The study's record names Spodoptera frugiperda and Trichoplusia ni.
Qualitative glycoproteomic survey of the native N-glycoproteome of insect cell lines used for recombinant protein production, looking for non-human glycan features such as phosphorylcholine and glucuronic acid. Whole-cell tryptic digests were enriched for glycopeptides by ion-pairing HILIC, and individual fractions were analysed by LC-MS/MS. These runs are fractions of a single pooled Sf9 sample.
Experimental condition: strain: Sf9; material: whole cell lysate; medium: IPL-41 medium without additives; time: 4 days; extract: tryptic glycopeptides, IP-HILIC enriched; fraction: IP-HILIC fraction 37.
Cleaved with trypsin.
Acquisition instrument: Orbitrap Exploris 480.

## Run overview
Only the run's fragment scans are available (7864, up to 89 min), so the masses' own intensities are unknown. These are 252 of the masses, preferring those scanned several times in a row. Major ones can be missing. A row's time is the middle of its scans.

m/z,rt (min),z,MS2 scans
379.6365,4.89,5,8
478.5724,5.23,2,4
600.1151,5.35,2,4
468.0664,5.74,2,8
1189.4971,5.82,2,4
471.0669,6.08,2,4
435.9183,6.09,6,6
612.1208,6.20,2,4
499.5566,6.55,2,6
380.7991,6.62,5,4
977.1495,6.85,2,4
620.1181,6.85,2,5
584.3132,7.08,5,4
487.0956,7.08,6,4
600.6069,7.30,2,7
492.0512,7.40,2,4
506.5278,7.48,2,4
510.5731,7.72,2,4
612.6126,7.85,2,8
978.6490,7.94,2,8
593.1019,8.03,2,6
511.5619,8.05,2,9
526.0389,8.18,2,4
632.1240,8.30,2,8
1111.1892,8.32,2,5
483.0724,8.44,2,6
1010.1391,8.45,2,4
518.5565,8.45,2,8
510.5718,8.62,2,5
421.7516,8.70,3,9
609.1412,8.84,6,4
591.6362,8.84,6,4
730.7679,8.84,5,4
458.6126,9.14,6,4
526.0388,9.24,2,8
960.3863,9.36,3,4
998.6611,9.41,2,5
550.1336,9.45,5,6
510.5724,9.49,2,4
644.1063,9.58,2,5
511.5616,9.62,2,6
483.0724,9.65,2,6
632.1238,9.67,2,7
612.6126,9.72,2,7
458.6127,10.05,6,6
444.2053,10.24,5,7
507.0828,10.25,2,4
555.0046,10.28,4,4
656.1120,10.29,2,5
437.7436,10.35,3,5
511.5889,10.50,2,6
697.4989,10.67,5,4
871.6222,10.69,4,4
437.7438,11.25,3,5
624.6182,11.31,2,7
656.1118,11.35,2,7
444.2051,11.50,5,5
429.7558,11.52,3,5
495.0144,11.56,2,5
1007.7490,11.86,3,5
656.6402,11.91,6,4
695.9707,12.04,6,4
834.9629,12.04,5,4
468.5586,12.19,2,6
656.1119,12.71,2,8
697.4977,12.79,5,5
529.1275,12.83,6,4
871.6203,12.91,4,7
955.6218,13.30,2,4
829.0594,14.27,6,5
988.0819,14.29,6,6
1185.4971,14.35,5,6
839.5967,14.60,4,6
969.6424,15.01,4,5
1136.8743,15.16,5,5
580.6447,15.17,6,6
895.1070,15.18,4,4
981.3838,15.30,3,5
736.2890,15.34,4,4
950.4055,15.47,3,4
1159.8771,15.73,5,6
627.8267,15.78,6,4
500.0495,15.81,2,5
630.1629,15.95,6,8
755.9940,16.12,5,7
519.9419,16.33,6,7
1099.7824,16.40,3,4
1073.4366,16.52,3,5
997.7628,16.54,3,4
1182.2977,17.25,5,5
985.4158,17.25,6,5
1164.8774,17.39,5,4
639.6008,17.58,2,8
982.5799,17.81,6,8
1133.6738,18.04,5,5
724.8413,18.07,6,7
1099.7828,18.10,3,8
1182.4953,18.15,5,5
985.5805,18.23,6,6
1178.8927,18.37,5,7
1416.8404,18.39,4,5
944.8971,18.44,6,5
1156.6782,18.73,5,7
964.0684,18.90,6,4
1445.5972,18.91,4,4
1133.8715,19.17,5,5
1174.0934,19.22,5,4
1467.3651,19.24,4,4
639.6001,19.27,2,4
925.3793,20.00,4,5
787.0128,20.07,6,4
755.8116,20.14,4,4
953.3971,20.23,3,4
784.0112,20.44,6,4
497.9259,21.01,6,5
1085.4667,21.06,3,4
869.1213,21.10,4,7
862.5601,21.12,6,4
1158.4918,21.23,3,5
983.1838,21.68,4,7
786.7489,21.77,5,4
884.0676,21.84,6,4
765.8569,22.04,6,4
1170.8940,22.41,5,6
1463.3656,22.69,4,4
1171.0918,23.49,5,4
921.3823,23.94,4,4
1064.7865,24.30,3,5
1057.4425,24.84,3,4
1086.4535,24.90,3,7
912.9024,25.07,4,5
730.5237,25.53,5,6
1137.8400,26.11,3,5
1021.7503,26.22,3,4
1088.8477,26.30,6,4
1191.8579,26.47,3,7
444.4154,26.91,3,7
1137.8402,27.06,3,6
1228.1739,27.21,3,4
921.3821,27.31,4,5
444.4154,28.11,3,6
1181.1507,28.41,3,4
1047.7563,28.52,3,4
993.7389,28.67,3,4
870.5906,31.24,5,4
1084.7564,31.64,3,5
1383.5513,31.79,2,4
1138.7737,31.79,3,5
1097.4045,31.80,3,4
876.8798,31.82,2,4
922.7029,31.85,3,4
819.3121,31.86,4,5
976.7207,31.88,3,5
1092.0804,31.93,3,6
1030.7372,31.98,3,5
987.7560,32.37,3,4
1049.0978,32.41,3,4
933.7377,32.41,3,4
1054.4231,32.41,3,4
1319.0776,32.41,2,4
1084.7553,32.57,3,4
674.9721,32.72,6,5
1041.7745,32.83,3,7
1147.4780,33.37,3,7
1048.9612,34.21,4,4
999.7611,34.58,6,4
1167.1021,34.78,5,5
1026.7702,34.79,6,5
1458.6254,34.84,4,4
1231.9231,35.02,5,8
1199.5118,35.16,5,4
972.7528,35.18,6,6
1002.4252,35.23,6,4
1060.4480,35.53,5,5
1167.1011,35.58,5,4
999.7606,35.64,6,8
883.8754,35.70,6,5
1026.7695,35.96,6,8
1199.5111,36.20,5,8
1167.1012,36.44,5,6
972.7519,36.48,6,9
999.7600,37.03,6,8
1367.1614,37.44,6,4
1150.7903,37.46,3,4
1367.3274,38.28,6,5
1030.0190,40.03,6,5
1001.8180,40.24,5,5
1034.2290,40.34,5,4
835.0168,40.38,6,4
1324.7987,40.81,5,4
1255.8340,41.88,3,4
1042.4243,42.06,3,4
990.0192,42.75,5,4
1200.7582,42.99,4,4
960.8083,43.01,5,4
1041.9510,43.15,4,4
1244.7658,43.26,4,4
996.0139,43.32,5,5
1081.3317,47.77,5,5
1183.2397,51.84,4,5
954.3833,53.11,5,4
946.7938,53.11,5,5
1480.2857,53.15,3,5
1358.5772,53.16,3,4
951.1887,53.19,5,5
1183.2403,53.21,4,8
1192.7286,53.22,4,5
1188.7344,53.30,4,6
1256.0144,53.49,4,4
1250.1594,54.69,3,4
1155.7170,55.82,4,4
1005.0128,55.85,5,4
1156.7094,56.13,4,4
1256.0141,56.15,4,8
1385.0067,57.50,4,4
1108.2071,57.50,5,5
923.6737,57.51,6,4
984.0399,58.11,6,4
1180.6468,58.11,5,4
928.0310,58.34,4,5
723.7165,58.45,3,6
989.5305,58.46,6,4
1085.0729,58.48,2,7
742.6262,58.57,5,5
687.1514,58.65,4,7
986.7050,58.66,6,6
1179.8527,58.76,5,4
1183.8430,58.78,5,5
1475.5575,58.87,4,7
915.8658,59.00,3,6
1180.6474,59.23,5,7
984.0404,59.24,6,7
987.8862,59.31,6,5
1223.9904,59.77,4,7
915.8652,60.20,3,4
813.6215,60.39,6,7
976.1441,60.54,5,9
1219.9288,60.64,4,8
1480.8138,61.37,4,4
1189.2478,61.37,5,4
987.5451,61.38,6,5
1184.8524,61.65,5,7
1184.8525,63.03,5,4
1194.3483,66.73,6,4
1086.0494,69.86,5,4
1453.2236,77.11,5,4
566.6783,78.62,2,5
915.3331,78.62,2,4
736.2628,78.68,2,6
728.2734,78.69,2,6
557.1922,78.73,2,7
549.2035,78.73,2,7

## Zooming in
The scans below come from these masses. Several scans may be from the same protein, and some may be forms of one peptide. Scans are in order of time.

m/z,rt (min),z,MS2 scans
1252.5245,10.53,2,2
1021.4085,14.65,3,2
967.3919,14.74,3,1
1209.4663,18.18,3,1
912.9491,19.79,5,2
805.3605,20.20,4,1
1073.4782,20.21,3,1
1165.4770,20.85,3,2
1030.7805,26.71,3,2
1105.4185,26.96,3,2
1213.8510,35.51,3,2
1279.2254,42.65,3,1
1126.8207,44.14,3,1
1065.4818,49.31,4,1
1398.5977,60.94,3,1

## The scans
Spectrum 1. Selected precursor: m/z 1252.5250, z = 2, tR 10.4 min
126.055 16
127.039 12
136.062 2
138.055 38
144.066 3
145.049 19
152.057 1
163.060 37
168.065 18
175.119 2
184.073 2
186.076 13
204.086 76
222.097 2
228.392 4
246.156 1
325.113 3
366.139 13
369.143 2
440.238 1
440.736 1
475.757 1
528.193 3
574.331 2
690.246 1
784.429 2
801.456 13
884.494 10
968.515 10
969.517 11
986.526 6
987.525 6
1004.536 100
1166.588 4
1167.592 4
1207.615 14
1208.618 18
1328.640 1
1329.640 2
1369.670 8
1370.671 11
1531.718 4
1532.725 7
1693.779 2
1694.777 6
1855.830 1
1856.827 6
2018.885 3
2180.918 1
Top candidate: N[Glycan:HexNAc2Hex8]LTQVAR
Estimated probability: 90%
Protein: Laminin subunit alpha isoform X1 (LOC118263853, A0A9R0F4E5)
Peaks accounted for: 138.055: oxonium HexNAc fragment, 144.066: oxonium HexNAc fragment, 168.065: oxonium HexNAc-2H2O, 175.119: y1, 186.076: oxonium HexNAc-H2O, 204.086: oxonium HexNAc, 246.156: y2, 366.139: oxonium HexHexNAc, 528.193: oxonium Hex2HexNAc, 574.331: y5, 801.456: Y0, 1004.536: Y1, 1207.615: Y2, 1208.618: Y2 M+1, 1369.670: Y3, 1370.671: Y3 M+1, 1531.718: Y4, 1693.779: Y5

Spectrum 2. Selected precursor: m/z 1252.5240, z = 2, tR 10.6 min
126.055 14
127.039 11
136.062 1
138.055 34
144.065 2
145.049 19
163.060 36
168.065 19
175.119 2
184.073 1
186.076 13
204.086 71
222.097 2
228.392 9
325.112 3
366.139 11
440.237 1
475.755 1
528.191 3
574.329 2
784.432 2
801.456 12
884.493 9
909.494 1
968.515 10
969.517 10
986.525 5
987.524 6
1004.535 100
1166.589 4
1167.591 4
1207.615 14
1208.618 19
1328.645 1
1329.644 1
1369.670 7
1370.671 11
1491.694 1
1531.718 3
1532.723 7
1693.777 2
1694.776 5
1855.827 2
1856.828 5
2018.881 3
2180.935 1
Top candidate: N[Glycan:HexNAc2Hex8]LTQVAR
Estimated probability: 90%
Protein: Laminin subunit alpha isoform X1 (LOC118263853, A0A9R0F4E5)
Peaks accounted for: 138.055: oxonium HexNAc fragment, 144.065: oxonium HexNAc fragment, 168.065: oxonium HexNAc-2H2O, 175.119: y1, 186.076: oxonium HexNAc-H2O, 204.086: oxonium HexNAc, 366.139: oxonium HexHexNAc, 528.191: oxonium Hex2HexNAc, 574.329: y5, 801.456: Y0, 1004.535: Y1, 1207.615: Y2, 1208.618: Y2 M+1, 1369.670: Y3, 1370.671: Y3 M+1, 1531.718: Y4, 1693.777: Y5

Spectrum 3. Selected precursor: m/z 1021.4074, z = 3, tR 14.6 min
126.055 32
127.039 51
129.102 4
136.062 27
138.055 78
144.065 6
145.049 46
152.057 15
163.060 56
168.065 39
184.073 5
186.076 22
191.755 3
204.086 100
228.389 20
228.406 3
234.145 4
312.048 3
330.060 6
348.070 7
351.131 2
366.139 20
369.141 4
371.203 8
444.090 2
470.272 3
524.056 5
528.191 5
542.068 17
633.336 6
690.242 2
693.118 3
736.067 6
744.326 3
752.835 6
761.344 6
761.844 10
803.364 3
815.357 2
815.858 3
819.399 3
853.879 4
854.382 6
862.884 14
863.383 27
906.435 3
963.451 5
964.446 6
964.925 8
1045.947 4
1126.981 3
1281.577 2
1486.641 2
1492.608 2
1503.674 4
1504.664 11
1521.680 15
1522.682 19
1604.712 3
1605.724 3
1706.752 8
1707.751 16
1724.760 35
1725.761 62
Top candidate: ESLDN[Glycan:HexNAc2Hex7]GSADYVHSK
Estimated probability: 90%
Protein: Laminin subunit alpha isoform X1 (LOC118263853, A0A9R0F4E5)
Peaks accounted for: 129.102: y1-H2O, 138.055: oxonium HexNAc fragment, 144.065: oxonium HexNAc fragment, 168.065: oxonium HexNAc-2H2O, 186.076: oxonium HexNAc-H2O, 204.086: oxonium HexNAc, 234.145: y2, 366.139: oxonium HexHexNAc, 371.203: y3, 470.272: y4, 528.191: oxonium Hex2HexNAc, 633.336: y5, 761.344: Y0++, 761.844: Y0++ M+1, 819.399: y7, 862.884: Y1++, 863.383: Y1++ M+1, 906.435: y8, 963.451: y9, 964.446: y9 M+1, 1521.680: Y0, 1522.682: Y0 M+1, 1724.760: Y1, 1725.761: Y1 M+1

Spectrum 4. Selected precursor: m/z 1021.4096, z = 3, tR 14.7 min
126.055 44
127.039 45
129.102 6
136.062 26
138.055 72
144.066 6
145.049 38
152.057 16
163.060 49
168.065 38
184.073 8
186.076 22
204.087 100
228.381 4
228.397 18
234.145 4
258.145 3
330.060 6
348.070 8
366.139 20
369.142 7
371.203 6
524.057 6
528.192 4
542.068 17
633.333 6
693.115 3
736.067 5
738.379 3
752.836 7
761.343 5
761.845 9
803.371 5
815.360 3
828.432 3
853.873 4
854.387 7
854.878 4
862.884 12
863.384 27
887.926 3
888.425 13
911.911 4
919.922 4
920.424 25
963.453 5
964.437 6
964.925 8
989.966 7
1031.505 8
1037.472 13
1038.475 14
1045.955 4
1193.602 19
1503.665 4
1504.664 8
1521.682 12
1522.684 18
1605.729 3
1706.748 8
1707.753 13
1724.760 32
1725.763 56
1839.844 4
Top candidate: ESLDN[Glycan:HexNAc2Hex7]GSADYVHSK
Estimated probability: 90%
Protein: Laminin subunit alpha isoform X1 (LOC118263853, A0A9R0F4E5)
Peaks accounted for: 129.102: y1-H2O, 138.055: oxonium HexNAc fragment, 144.066: oxonium HexNAc fragment, 168.065: oxonium HexNAc-2H2O, 186.076: oxonium HexNAc-H2O, 204.087: oxonium HexNAc, 234.145: y2, 366.139: oxonium HexHexNAc, 371.203: y3, 528.192: oxonium Hex2HexNAc, 633.333: y5, 761.343: Y0++, 761.845: Y0++ M+1, 862.884: Y1++, 888.425: y8-H2O, 963.453: y9, 964.437: Y2++, 1521.682: Y0, 1522.684: Y0 M+1, 1724.760: Y1, 1725.763: Y1 M+1

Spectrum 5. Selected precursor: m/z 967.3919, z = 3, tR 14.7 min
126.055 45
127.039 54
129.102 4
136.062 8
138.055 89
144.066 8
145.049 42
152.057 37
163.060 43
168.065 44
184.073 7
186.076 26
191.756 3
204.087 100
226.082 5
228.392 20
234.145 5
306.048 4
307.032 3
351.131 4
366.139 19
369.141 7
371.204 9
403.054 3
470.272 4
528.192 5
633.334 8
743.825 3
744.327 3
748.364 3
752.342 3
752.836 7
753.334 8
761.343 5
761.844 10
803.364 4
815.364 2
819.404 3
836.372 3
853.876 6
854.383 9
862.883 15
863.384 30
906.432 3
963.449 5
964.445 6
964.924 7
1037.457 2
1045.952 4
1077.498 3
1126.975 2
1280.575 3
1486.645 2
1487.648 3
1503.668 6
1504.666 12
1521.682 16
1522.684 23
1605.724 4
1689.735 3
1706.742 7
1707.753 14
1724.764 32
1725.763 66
Top candidate: ESLDN[Glycan:HexNAc2Hex6]GSADYVHSK
Estimated probability: 90%
Protein: Laminin subunit alpha isoform X1 (LOC118263853, A0A9R0F4E5)
Peaks accounted for: 129.102: y1-H2O, 138.055: oxonium HexNAc fragment, 144.066: oxonium HexNAc fragment, 168.065: oxonium HexNAc-2H2O, 186.076: oxonium HexNAc-H2O, 204.087: oxonium HexNAc, 234.145: y2, 366.139: oxonium HexHexNAc, 371.204: y3, 470.272: y4, 528.192: oxonium Hex2HexNAc, 633.334: y5, 748.364: y6, 761.343: Y0++, 819.404: y7, 862.883: Y1++, 863.384: Y1++ M+1, 906.432: y8, 963.449: y9, 1077.498: y10, 1521.682: Y0, 1522.684: Y0 M+1, 1724.764: Y1

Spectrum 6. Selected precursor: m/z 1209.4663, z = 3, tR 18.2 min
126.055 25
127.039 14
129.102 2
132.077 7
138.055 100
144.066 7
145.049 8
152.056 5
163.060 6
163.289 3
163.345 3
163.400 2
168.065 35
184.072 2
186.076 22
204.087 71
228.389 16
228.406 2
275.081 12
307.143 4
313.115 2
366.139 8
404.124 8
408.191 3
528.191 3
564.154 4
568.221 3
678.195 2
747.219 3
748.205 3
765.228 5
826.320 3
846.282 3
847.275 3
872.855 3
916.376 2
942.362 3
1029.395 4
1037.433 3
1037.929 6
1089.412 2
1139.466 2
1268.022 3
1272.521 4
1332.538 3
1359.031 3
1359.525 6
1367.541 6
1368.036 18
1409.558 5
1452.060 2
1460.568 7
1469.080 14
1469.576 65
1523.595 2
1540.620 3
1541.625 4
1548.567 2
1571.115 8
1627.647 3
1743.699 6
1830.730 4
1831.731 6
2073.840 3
Top candidate: NC[Carbamidomethyl]EC[Carbamidomethyl]NSVGSVSPVC[Carbamidomethyl]DKDSGN[Glycan:HexNAc2Hex3]C[Carbamidomethyl]TC[Carbamidomethyl]K
Estimated probability: 90%
Protein: Laminin subunit alpha isoform X1 (LOC118263853, A0A9R0F4E5)
Peaks accounted for: 129.102: y1-H2O, 138.055: oxonium HexNAc fragment, 144.066: oxonium HexNAc fragment, 168.065: oxonium HexNAc-2H2O, 186.076: oxonium HexNAc-H2O, 204.087: oxonium HexNAc, 275.081: b2, 307.143: y2, 366.139: oxonium HexHexNAc, 404.124: b3, 408.191: y3, 528.191: oxonium Hex2HexNAc, 564.154: b4, 568.221: y4, 678.195: b5, 747.219: b6-H2O, 748.205: b6-NH3, 765.228: b6, 826.320: y7, 846.282: b7-H2O, 847.275: b7-NH3, 1089.412: b10-H2O, 1367.541: Y0++, 1368.036: Y0++ M+1, 1469.080: Y1++, 1523.595: y13-NH3, 1540.620: y13, 1541.625: y13 M+1, 1627.647: y14

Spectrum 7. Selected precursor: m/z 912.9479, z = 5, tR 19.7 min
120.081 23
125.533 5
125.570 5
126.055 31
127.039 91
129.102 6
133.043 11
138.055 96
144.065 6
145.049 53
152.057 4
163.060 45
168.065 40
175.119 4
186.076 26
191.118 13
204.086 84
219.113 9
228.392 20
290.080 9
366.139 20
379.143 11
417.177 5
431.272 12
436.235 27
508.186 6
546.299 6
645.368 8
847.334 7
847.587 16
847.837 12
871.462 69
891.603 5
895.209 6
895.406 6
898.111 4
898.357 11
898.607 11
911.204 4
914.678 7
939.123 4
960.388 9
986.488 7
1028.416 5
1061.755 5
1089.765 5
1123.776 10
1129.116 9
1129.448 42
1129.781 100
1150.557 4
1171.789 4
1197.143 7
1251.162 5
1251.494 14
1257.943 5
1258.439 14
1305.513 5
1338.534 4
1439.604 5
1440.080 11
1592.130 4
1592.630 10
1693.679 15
Top candidate: no confident match

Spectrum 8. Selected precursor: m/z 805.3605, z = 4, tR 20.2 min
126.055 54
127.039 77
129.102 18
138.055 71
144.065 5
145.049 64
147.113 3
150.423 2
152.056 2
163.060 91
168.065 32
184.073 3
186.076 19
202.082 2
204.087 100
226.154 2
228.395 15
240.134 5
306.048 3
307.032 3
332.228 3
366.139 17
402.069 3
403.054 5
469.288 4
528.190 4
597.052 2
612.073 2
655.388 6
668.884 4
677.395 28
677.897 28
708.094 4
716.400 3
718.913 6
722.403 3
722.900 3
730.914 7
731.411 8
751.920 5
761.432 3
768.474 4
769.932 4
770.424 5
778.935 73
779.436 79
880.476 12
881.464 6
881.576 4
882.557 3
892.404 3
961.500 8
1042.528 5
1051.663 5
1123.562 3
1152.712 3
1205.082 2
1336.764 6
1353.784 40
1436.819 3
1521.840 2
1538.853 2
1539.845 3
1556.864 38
Top candidate: N[Glycan:HexNAc2Hex9]STGLLLSVHGKK
Estimated probability: 90%
Protein: Laminin subunit alpha isoform X1 (LOC118263853, A0A9R0F4E5)
Peaks accounted for: 129.102: y1-H2O, 138.055: oxonium HexNAc fragment, 144.065: oxonium HexNAc fragment, 147.113: y1, 168.065: oxonium HexNAc-2H2O, 184.073: b2-H2O, 186.076: oxonium HexNAc-H2O, 202.082: b2, 204.087: oxonium HexNAc, 332.228: y3, 366.139: oxonium HexHexNAc, 469.288: y4, 528.190: oxonium Hex2HexNAc, 655.388: y6, 677.395: Y0++, 677.897: Y0++ M+1, 768.474: y7, 778.935: Y1++, 779.436: Y1++ M+1, 880.476: Y2++, 961.500: Y3++, 1042.528: Y4++, 1051.663: y10, 1123.562: Y5++, 1152.712: y11, 1353.784: Y0, 1556.864: Y1

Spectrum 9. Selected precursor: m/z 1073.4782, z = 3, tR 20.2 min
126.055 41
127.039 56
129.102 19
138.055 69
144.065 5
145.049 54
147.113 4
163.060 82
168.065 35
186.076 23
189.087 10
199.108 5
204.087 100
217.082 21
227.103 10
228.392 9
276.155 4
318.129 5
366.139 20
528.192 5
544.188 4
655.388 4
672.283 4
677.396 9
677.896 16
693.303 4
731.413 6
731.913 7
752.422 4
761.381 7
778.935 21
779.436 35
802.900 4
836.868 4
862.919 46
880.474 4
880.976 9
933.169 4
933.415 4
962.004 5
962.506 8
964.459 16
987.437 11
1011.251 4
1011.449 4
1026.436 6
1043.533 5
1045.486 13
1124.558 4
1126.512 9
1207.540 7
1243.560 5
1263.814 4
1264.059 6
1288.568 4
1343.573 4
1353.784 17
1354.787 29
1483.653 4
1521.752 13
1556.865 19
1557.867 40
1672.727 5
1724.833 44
Top candidate: unknown

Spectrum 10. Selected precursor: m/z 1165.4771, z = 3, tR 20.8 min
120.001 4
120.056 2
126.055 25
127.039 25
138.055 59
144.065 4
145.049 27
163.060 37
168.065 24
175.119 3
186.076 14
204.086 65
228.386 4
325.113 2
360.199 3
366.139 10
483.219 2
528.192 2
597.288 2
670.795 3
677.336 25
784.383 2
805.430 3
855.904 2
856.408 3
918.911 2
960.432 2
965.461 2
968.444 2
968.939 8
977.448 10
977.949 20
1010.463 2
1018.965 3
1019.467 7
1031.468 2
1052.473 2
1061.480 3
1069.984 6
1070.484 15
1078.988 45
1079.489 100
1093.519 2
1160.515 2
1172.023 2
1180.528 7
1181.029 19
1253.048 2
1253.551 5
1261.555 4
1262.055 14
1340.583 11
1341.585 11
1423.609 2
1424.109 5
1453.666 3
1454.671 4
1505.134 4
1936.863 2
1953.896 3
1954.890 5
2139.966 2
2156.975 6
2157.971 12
Top candidate: EN[Glycan:HexNAc2Hex7]GSLISC[Carbamidomethyl]QC[Carbamidomethyl]KPGYGGAR
Estimated probability: 90%
Protein: Laminin subunit alpha isoform X1 (LOC118263853, A0A9R0F4E5)
Peaks accounted for: 138.055: oxonium HexNAc fragment, 144.065: oxonium HexNAc fragment, 168.065: oxonium HexNAc-2H2O, 175.119: y1, 186.076: oxonium HexNAc-H2O, 204.086: oxonium HexNAc, 360.199: y4, 366.139: oxonium HexHexNAc, 483.219: b5-H2O, 528.192: oxonium Hex2HexNAc, 597.288: b6-NH3, 670.795: y12++, 677.336: y7, 805.430: y8, 855.904: y16++, 856.408: y16++ M+1, 965.461: y9, 977.448: Y0++, 977.949: Y0++ M+1, 1078.988: Y1++, 1079.489: Y1++ M+1, 1093.519: y10, 1180.528: Y2++, 1181.029: Y2++ M+1, 1253.551: y11, 1261.555: Y3++, 1340.583: y12, 1341.585: y12 M+1, 1423.609: Y5++, 1453.666: y13, 1454.671: y13 M+1, 1953.896: Y0, 1954.890: Y0 M+1, 2156.975: Y1, 2157.971: Y1 M+1

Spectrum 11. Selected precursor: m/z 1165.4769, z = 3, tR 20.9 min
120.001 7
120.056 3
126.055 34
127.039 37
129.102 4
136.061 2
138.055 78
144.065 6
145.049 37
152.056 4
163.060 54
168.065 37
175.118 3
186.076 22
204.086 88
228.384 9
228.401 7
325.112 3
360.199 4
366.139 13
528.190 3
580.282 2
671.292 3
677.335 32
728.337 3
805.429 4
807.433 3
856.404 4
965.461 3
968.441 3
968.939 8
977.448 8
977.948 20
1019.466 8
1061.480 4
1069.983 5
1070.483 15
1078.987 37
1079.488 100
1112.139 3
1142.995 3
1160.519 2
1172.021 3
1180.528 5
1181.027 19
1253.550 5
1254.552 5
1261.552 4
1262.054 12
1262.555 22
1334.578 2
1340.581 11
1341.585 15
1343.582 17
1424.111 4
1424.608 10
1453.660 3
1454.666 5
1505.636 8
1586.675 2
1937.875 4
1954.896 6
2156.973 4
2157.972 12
Top candidate: EN[Glycan:HexNAc2Hex7]GSLISC[Carbamidomethyl]QC[Carbamidomethyl]KPGYGGAR
Estimated probability: 90%
Protein: Laminin subunit alpha isoform X1 (LOC118263853, A0A9R0F4E5)
Peaks accounted for: 138.055: oxonium HexNAc fragment, 144.065: oxonium HexNAc fragment, 168.065: oxonium HexNAc-2H2O, 175.118: y1, 186.076: oxonium HexNAc-H2O, 204.086: oxonium HexNAc, 360.199: y4, 366.139: oxonium HexHexNAc, 528.190: oxonium Hex2HexNAc, 580.282: y6, 677.335: y7, 805.429: y8, 965.461: y9, 977.448: Y0++, 1078.987: Y1++, 1180.528: Y2++, 1253.550: y11, 1254.552: y11 M+1, 1261.552: Y3++, 1340.581: y12, 1341.585: y12 M+1, 1453.660: y13, 1454.666: y13 M+1, 2156.973: Y1

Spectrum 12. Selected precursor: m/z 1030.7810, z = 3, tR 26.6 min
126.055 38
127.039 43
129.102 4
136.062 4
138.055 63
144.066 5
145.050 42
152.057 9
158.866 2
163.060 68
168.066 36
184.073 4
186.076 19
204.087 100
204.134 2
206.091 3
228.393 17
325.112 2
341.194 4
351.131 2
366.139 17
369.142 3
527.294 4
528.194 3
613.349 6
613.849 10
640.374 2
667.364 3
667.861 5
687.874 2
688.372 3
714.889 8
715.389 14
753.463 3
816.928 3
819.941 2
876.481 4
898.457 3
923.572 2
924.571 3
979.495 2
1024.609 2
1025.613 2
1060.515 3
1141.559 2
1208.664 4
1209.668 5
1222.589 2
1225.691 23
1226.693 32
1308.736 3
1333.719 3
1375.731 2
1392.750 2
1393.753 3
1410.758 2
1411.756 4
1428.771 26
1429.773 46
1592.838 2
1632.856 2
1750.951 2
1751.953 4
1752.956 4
Top candidate: N[Glycan:HexNAc2Hex9]STGLLLSVHGK
Estimated probability: 90%
Protein: Laminin subunit alpha isoform X1 (LOC118263853, A0A9R0F4E5)
Peaks accounted for: 129.102: y1-H2O, 138.055: oxonium HexNAc fragment, 144.066: oxonium HexNAc fragment, 168.066: oxonium HexNAc-2H2O, 184.073: b2-H2O, 186.076: oxonium HexNAc-H2O, 204.087: oxonium HexNAc, 204.134: y2, 341.194: y3, 366.139: oxonium HexHexNAc, 527.294: y5, 528.194: oxonium Hex2HexNAc, 613.349: Y0++, 640.374: y6, 714.889: Y1++, 715.389: Y1++ M+1, 753.463: y7, 923.572: y9, 924.571: y9 M+1, 1024.609: y10, 1025.613: y10 M+1, 1225.691: Y0, 1226.693: Y0 M+1, 1428.771: Y1

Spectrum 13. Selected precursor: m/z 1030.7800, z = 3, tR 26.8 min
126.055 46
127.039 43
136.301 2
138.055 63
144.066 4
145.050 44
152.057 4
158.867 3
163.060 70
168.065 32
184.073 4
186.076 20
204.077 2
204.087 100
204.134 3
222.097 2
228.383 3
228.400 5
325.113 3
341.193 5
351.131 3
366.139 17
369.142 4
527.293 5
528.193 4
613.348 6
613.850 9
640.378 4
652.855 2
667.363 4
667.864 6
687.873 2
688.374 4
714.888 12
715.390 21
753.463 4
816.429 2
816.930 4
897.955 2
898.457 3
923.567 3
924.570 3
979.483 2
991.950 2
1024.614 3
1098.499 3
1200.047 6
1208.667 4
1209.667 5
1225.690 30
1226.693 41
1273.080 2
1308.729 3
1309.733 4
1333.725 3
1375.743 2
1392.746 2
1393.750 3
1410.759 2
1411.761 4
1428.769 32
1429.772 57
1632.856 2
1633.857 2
Top candidate: N[Glycan:HexNAc2Hex9]STGLLLSVHGK
Estimated probability: 90%
Protein: Laminin subunit alpha isoform X1 (LOC118263853, A0A9R0F4E5)
Peaks accounted for: 138.055: oxonium HexNAc fragment, 144.066: oxonium HexNAc fragment, 168.065: oxonium HexNAc-2H2O, 184.073: b2-H2O, 186.076: oxonium HexNAc-H2O, 204.087: oxonium HexNAc, 204.134: y2, 341.193: y3, 366.139: oxonium HexHexNAc, 527.293: y5, 528.193: oxonium Hex2HexNAc, 613.348: Y0++, 613.850: Y0++ M+1, 640.378: y6, 714.888: Y1++, 753.463: y7, 816.429: Y2++, 923.567: y9, 924.570: y9 M+1, 1024.614: y10, 1225.690: Y0, 1226.693: Y0 M+1, 1428.769: Y1

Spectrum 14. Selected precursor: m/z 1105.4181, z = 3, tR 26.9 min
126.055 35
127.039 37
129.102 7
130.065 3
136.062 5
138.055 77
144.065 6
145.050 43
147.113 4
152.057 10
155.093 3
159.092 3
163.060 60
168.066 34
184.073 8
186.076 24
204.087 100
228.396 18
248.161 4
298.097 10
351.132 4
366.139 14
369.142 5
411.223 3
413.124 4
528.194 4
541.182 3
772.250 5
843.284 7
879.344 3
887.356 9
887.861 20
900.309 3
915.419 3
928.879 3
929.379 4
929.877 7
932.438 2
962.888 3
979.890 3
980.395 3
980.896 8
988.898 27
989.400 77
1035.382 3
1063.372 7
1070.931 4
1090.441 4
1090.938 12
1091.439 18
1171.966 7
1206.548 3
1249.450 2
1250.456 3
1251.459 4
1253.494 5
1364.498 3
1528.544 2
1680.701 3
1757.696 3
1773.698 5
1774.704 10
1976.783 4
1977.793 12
Top candidate: HC[Carbamidomethyl]DQC[Carbamidomethyl]AAGYWN[Glycan:HexNAc2Hex7]YTK
Estimated probability: 90%
Protein: Laminin subunit alpha isoform X1 (LOC118263853, A0A9R0F4E5)
Peaks accounted for: 129.102: y1-H2O, 138.055: oxonium HexNAc fragment, 144.065: oxonium HexNAc fragment, 147.113: y1, 159.092: imm(W), 168.066: oxonium HexNAc-2H2O, 186.076: oxonium HexNAc-H2O, 204.087: oxonium HexNAc, 248.161: y2, 298.097: b2, 366.139: oxonium HexHexNAc, 411.223: y3, 413.124: b3, 528.194: oxonium Hex2HexNAc, 541.182: b4, 772.250: b6, 843.284: b7, 887.356: Y0++, 900.309: b8, 988.898: Y1++, 1035.382: a9, 1063.372: b9, 1090.441: Y2++, 1249.450: b10, 1250.456: b10 M+1, 1251.459: b10 M+2, 1773.698: Y0, 1976.783: Y1

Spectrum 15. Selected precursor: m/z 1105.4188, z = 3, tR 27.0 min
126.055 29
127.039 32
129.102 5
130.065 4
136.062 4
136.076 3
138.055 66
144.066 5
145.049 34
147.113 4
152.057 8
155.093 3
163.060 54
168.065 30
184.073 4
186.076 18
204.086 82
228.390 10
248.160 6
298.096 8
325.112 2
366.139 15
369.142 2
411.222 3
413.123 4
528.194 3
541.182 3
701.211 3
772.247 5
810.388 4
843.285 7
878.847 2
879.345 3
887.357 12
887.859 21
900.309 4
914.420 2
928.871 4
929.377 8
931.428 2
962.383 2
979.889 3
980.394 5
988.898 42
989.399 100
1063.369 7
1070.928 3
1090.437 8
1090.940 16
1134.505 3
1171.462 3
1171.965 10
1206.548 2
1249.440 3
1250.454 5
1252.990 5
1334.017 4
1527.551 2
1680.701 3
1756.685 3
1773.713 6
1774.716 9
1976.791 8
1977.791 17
Top candidate: HC[Carbamidomethyl]DQC[Carbamidomethyl]AAGYWN[Glycan:HexNAc2Hex7]YTK
Estimated probability: 90%
Protein: Laminin subunit alpha isoform X1 (LOC118263853, A0A9R0F4E5)
Peaks accounted for: 129.102: y1-H2O, 136.076: imm(Y), 138.055: oxonium HexNAc fragment, 144.066: oxonium HexNAc fragment, 147.113: y1, 168.065: oxonium HexNAc-2H2O, 186.076: oxonium HexNAc-H2O, 204.086: oxonium HexNAc, 248.160: y2, 298.096: b2, 366.139: oxonium HexHexNAc, 411.222: y3, 413.123: b3, 528.194: oxonium Hex2HexNAc, 541.182: b4, 701.211: b5, 772.247: b6, 843.285: b7, 887.357: Y0++, 887.859: Y0++ M+1, 900.309: b8, 931.428: y7, 988.898: Y1++, 1063.369: b9, 1090.437: Y2++, 1090.940: Y2++ M+1, 1171.462: Y3++, 1249.440: b10, 1250.454: b10 M+1, 1773.713: Y0, 1774.716: Y0 M+1, 1976.791: Y1, 1977.791: Y1 M+1

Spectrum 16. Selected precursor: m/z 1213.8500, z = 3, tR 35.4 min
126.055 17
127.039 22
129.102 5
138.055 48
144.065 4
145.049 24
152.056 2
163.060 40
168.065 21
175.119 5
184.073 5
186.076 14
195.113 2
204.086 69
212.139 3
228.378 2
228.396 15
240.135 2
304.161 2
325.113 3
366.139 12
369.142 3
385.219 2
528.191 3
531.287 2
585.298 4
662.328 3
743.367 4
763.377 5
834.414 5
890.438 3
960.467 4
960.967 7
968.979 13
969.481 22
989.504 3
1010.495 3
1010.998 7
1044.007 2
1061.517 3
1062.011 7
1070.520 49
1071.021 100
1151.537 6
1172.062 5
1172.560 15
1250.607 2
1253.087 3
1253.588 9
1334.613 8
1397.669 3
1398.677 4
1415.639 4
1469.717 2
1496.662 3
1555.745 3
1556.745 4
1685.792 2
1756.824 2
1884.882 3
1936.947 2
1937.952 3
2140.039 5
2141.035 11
Top candidate: KQQAESAFVN[Glycan:HexNAc2Hex8]ATMQVER
Estimated probability: 90%
Protein: Laminin subunit alpha isoform X1 (LOC118263853, A0A9R0F4E5)
Peaks accounted for: 138.055: oxonium HexNAc fragment, 144.065: oxonium HexNAc fragment, 168.065: oxonium HexNAc-2H2O, 175.119: y1, 186.076: oxonium HexNAc-H2O, 204.086: oxonium HexNAc, 240.135: b2-NH3, 304.161: y2, 366.139: oxonium HexHexNAc, 385.219: b3, 528.191: oxonium Hex2HexNAc, 531.287: y4, 585.298: b5, 662.328: y5, 743.367: b7, 763.377: y6, 834.414: y7, 890.438: b8, 968.979: Y0++, 969.481: Y0++ M+1, 989.504: b9, 1070.520: Y1++, 1071.021: Y1++ M+1, 1172.062: Y2++, 1253.087: Y3++, 1253.588: Y3++ M+1, 1936.947: Y0, 1937.952: Y0 M+1, 2140.039: Y1, 2141.035: Y1 M+1

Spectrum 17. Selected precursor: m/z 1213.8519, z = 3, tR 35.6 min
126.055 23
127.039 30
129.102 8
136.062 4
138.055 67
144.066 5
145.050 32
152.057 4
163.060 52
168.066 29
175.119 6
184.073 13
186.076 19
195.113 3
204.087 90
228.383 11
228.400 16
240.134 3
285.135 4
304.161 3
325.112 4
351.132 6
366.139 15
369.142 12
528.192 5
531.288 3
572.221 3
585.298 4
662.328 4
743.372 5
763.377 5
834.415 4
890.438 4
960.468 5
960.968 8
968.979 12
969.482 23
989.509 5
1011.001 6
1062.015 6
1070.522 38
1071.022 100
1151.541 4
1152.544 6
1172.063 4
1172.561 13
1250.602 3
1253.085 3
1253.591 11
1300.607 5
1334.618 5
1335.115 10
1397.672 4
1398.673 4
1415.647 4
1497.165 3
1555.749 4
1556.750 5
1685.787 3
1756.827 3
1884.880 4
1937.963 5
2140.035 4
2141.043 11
Top candidate: KQQAESAFVN[Glycan:HexNAc2Hex8]ATMQVER
Estimated probability: 90%
Protein: Laminin subunit alpha isoform X1 (LOC118263853, A0A9R0F4E5)
Peaks accounted for: 138.055: oxonium HexNAc fragment, 144.066: oxonium HexNAc fragment, 168.066: oxonium HexNAc-2H2O, 175.119: y1, 186.076: oxonium HexNAc-H2O, 204.087: oxonium HexNAc, 240.134: b2-NH3, 304.161: y2, 366.139: oxonium HexHexNAc, 528.192: oxonium Hex2HexNAc, 531.288: y4, 585.298: b5, 662.328: y5, 743.372: b7, 763.377: y6, 834.415: y7, 890.438: b8, 968.979: Y0++, 969.482: Y0++ M+1, 989.509: b9, 1070.522: Y1++, 1172.063: Y2++, 1253.085: Y3++, 2140.035: Y1

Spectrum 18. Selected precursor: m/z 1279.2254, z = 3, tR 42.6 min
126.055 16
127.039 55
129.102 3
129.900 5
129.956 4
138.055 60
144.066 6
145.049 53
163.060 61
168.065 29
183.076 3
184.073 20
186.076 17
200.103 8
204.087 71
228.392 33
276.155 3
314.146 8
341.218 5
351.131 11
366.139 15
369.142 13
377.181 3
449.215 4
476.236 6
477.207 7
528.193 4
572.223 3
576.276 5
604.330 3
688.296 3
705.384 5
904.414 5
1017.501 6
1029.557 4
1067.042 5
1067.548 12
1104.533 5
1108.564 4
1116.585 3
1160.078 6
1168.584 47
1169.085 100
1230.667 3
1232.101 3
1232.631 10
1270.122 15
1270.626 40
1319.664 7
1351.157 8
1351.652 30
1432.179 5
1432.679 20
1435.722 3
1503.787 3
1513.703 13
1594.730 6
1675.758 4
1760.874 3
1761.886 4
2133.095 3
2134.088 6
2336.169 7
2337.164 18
Top candidate: AQNYVEQALSPN[Glycan:HexNAc2Hex8]LTKAEEK
Estimated probability: 90%
Protein: Laminin subunit alpha isoform X1 (LOC118263853, A0A9R0F4E5)
Peaks accounted for: 129.102: y1-H2O, 138.055: oxonium HexNAc fragment, 144.066: oxonium HexNAc fragment, 168.065: oxonium HexNAc-2H2O, 183.076: b2-NH3, 186.076: oxonium HexNAc-H2O, 200.103: b2, 204.087: oxonium HexNAc, 276.155: y2, 314.146: b3, 366.139: oxonium HexHexNAc, 377.181: internal NYV, 449.215: a4, 476.236: y4, 477.207: b4, 528.193: oxonium Hex2HexNAc, 576.276: b5, 604.330: y5, 688.296: b6-NH3, 705.384: y6, 904.414: b8, 1017.501: b9, 1029.557: y9, 1067.042: Y0++, 1067.548: Y0++ M+1, 1104.533: b10, 1116.585: y10, 1168.584: Y1++, 1169.085: Y1++ M+1, 1270.122: Y2++, 1270.626: Y2++ M+1, 1351.157: Y3++, 1432.179: Y4++, 2133.095: Y0, 2134.088: Y0 M+1, 2336.169: Y1, 2337.164: Y1 M+1

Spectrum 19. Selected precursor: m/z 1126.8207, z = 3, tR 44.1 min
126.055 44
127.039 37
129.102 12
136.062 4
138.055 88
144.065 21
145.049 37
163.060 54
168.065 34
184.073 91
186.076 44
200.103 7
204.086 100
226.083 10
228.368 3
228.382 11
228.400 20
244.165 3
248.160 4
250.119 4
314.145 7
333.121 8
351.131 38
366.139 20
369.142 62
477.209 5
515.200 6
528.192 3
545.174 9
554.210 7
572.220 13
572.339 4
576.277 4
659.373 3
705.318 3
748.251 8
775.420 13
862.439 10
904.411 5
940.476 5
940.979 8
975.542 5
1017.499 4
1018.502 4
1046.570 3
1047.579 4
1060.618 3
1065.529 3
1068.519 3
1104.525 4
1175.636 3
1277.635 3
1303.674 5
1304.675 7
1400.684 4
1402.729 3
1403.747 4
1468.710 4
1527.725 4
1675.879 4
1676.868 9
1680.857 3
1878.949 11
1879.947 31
Top candidate: unassigned

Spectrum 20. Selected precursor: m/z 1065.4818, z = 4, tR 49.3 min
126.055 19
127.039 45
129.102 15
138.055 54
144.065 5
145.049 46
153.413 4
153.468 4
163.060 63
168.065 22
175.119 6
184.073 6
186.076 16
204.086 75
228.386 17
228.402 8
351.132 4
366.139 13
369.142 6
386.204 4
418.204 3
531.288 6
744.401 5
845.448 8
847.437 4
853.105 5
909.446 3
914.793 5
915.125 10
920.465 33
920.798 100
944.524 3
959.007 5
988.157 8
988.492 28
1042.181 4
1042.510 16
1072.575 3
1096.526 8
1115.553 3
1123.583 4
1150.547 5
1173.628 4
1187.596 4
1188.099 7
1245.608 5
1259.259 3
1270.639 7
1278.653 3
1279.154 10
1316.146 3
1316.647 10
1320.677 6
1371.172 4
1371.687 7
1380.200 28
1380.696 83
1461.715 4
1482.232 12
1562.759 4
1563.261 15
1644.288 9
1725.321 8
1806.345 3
Top candidate: KAADEAEEGVRN[Glycan:HexNAc2Hex8]ITQVTNVLNER
Estimated probability: 90%
Protein: Laminin subunit alpha isoform X1 (LOC118263853, A0A9R0F4E5)
Peaks accounted for: 138.055: oxonium HexNAc fragment, 144.065: oxonium HexNAc fragment, 168.065: oxonium HexNAc-2H2O, 175.119: y1, 186.076: oxonium HexNAc-H2O, 204.086: oxonium HexNAc, 366.139: oxonium HexHexNAc, 386.204: b4, 418.204: y3, 531.288: y4, 744.401: y6, 845.448: y7, 847.437: b16-H2O++, 920.465: Y1+++, 920.798: Y1+++ M+1, 944.524: y8, 988.157: Y2+++, 1042.181: Y3+++, 1072.575: y9, 1173.628: y10, 1278.653: Y0++, 1380.200: Y1++, 1380.696: Y1++ M+1, 1562.759: Y3++

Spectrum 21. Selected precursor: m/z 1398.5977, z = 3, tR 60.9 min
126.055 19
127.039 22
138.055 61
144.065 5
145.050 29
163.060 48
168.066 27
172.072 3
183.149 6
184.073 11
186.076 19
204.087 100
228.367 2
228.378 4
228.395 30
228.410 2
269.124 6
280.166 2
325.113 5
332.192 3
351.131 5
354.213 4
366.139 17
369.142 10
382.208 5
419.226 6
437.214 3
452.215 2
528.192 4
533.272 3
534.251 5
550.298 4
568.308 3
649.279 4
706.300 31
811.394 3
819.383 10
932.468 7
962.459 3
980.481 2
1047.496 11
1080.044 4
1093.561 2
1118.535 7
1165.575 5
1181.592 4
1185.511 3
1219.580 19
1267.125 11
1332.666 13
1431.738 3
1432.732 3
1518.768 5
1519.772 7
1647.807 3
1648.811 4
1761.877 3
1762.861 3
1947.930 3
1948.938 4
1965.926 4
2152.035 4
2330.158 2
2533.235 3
Top candidate: unidentified

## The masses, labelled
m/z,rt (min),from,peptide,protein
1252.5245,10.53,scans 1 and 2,N[Glycan:HexNAc2Hex8]LTQVAR,Laminin subunit alpha isoform X1 (A0A9R0F4E5)
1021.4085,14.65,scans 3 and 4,ESLDN[Glycan:HexNAc2Hex7]GSADYVHSK,Laminin subunit alpha isoform X1 (A0A9R0F4E5)
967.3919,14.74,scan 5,ESLDN[Glycan:HexNAc2Hex6]GSADYVHSK,Laminin subunit alpha isoform X1 (A0A9R0F4E5)
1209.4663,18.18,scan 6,NC[Carbamidomethyl]EC[Carbamidomethyl]NSVGSVSPVC[Carbamidomethyl]DKDSGN[Glycan:HexNAc2Hex3]C[Carbamidomethyl]TC[Carbamidomethyl]K,Laminin subunit alpha isoform X1 (A0A9R0F4E5)
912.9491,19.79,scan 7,not assigned,-
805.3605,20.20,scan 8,N[Glycan:HexNAc2Hex9]STGLLLSVHGKK,Laminin subunit alpha isoform X1 (A0A9R0F4E5)
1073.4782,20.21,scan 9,not assigned,-
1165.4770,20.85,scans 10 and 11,EN[Glycan:HexNAc2Hex7]GSLISC[Carbamidomethyl]QC[Carbamidomethyl]KPGYGGAR,Laminin subunit alpha isoform X1 (A0A9R0F4E5)
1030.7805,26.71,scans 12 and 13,N[Glycan:HexNAc2Hex9]STGLLLSVHGK,Laminin subunit alpha isoform X1 (A0A9R0F4E5)
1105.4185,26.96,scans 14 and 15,HC[Carbamidomethyl]DQC[Carbamidomethyl]AAGYWN[Glycan:HexNAc2Hex7]YTK,Laminin subunit alpha isoform X1 (A0A9R0F4E5)
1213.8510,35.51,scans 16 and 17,KQQAESAFVN[Glycan:HexNAc2Hex8]ATMQVER,Laminin subunit alpha isoform X1 (A0A9R0F4E5)
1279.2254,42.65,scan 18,AQNYVEQALSPN[Glycan:HexNAc2Hex8]LTKAEEK,Laminin subunit alpha isoform X1 (A0A9R0F4E5)
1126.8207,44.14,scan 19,not assigned,-
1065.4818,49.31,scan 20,KAADEAEEGVRN[Glycan:HexNAc2Hex8]ITQVTNVLNER,Laminin subunit alpha isoform X1 (A0A9R0F4E5)
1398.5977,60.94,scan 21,not assigned,-

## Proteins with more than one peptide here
- Scans 1, 2, 3, 4, 5, 6, 8, 10, 11, 12, 13, 14, 15, 16, 17, 18 and 20: 10 peptides of Laminin subunit alpha isoform X1 (LOC118263853, A0A9R0F4E5). These scans cover residues 487-510, 1868-1885, 2035-2048, 2262-2278, 2408-2414, 2462-2484, 2502-2520, 2777-2790 and 3537-3549 of its 3680 residues.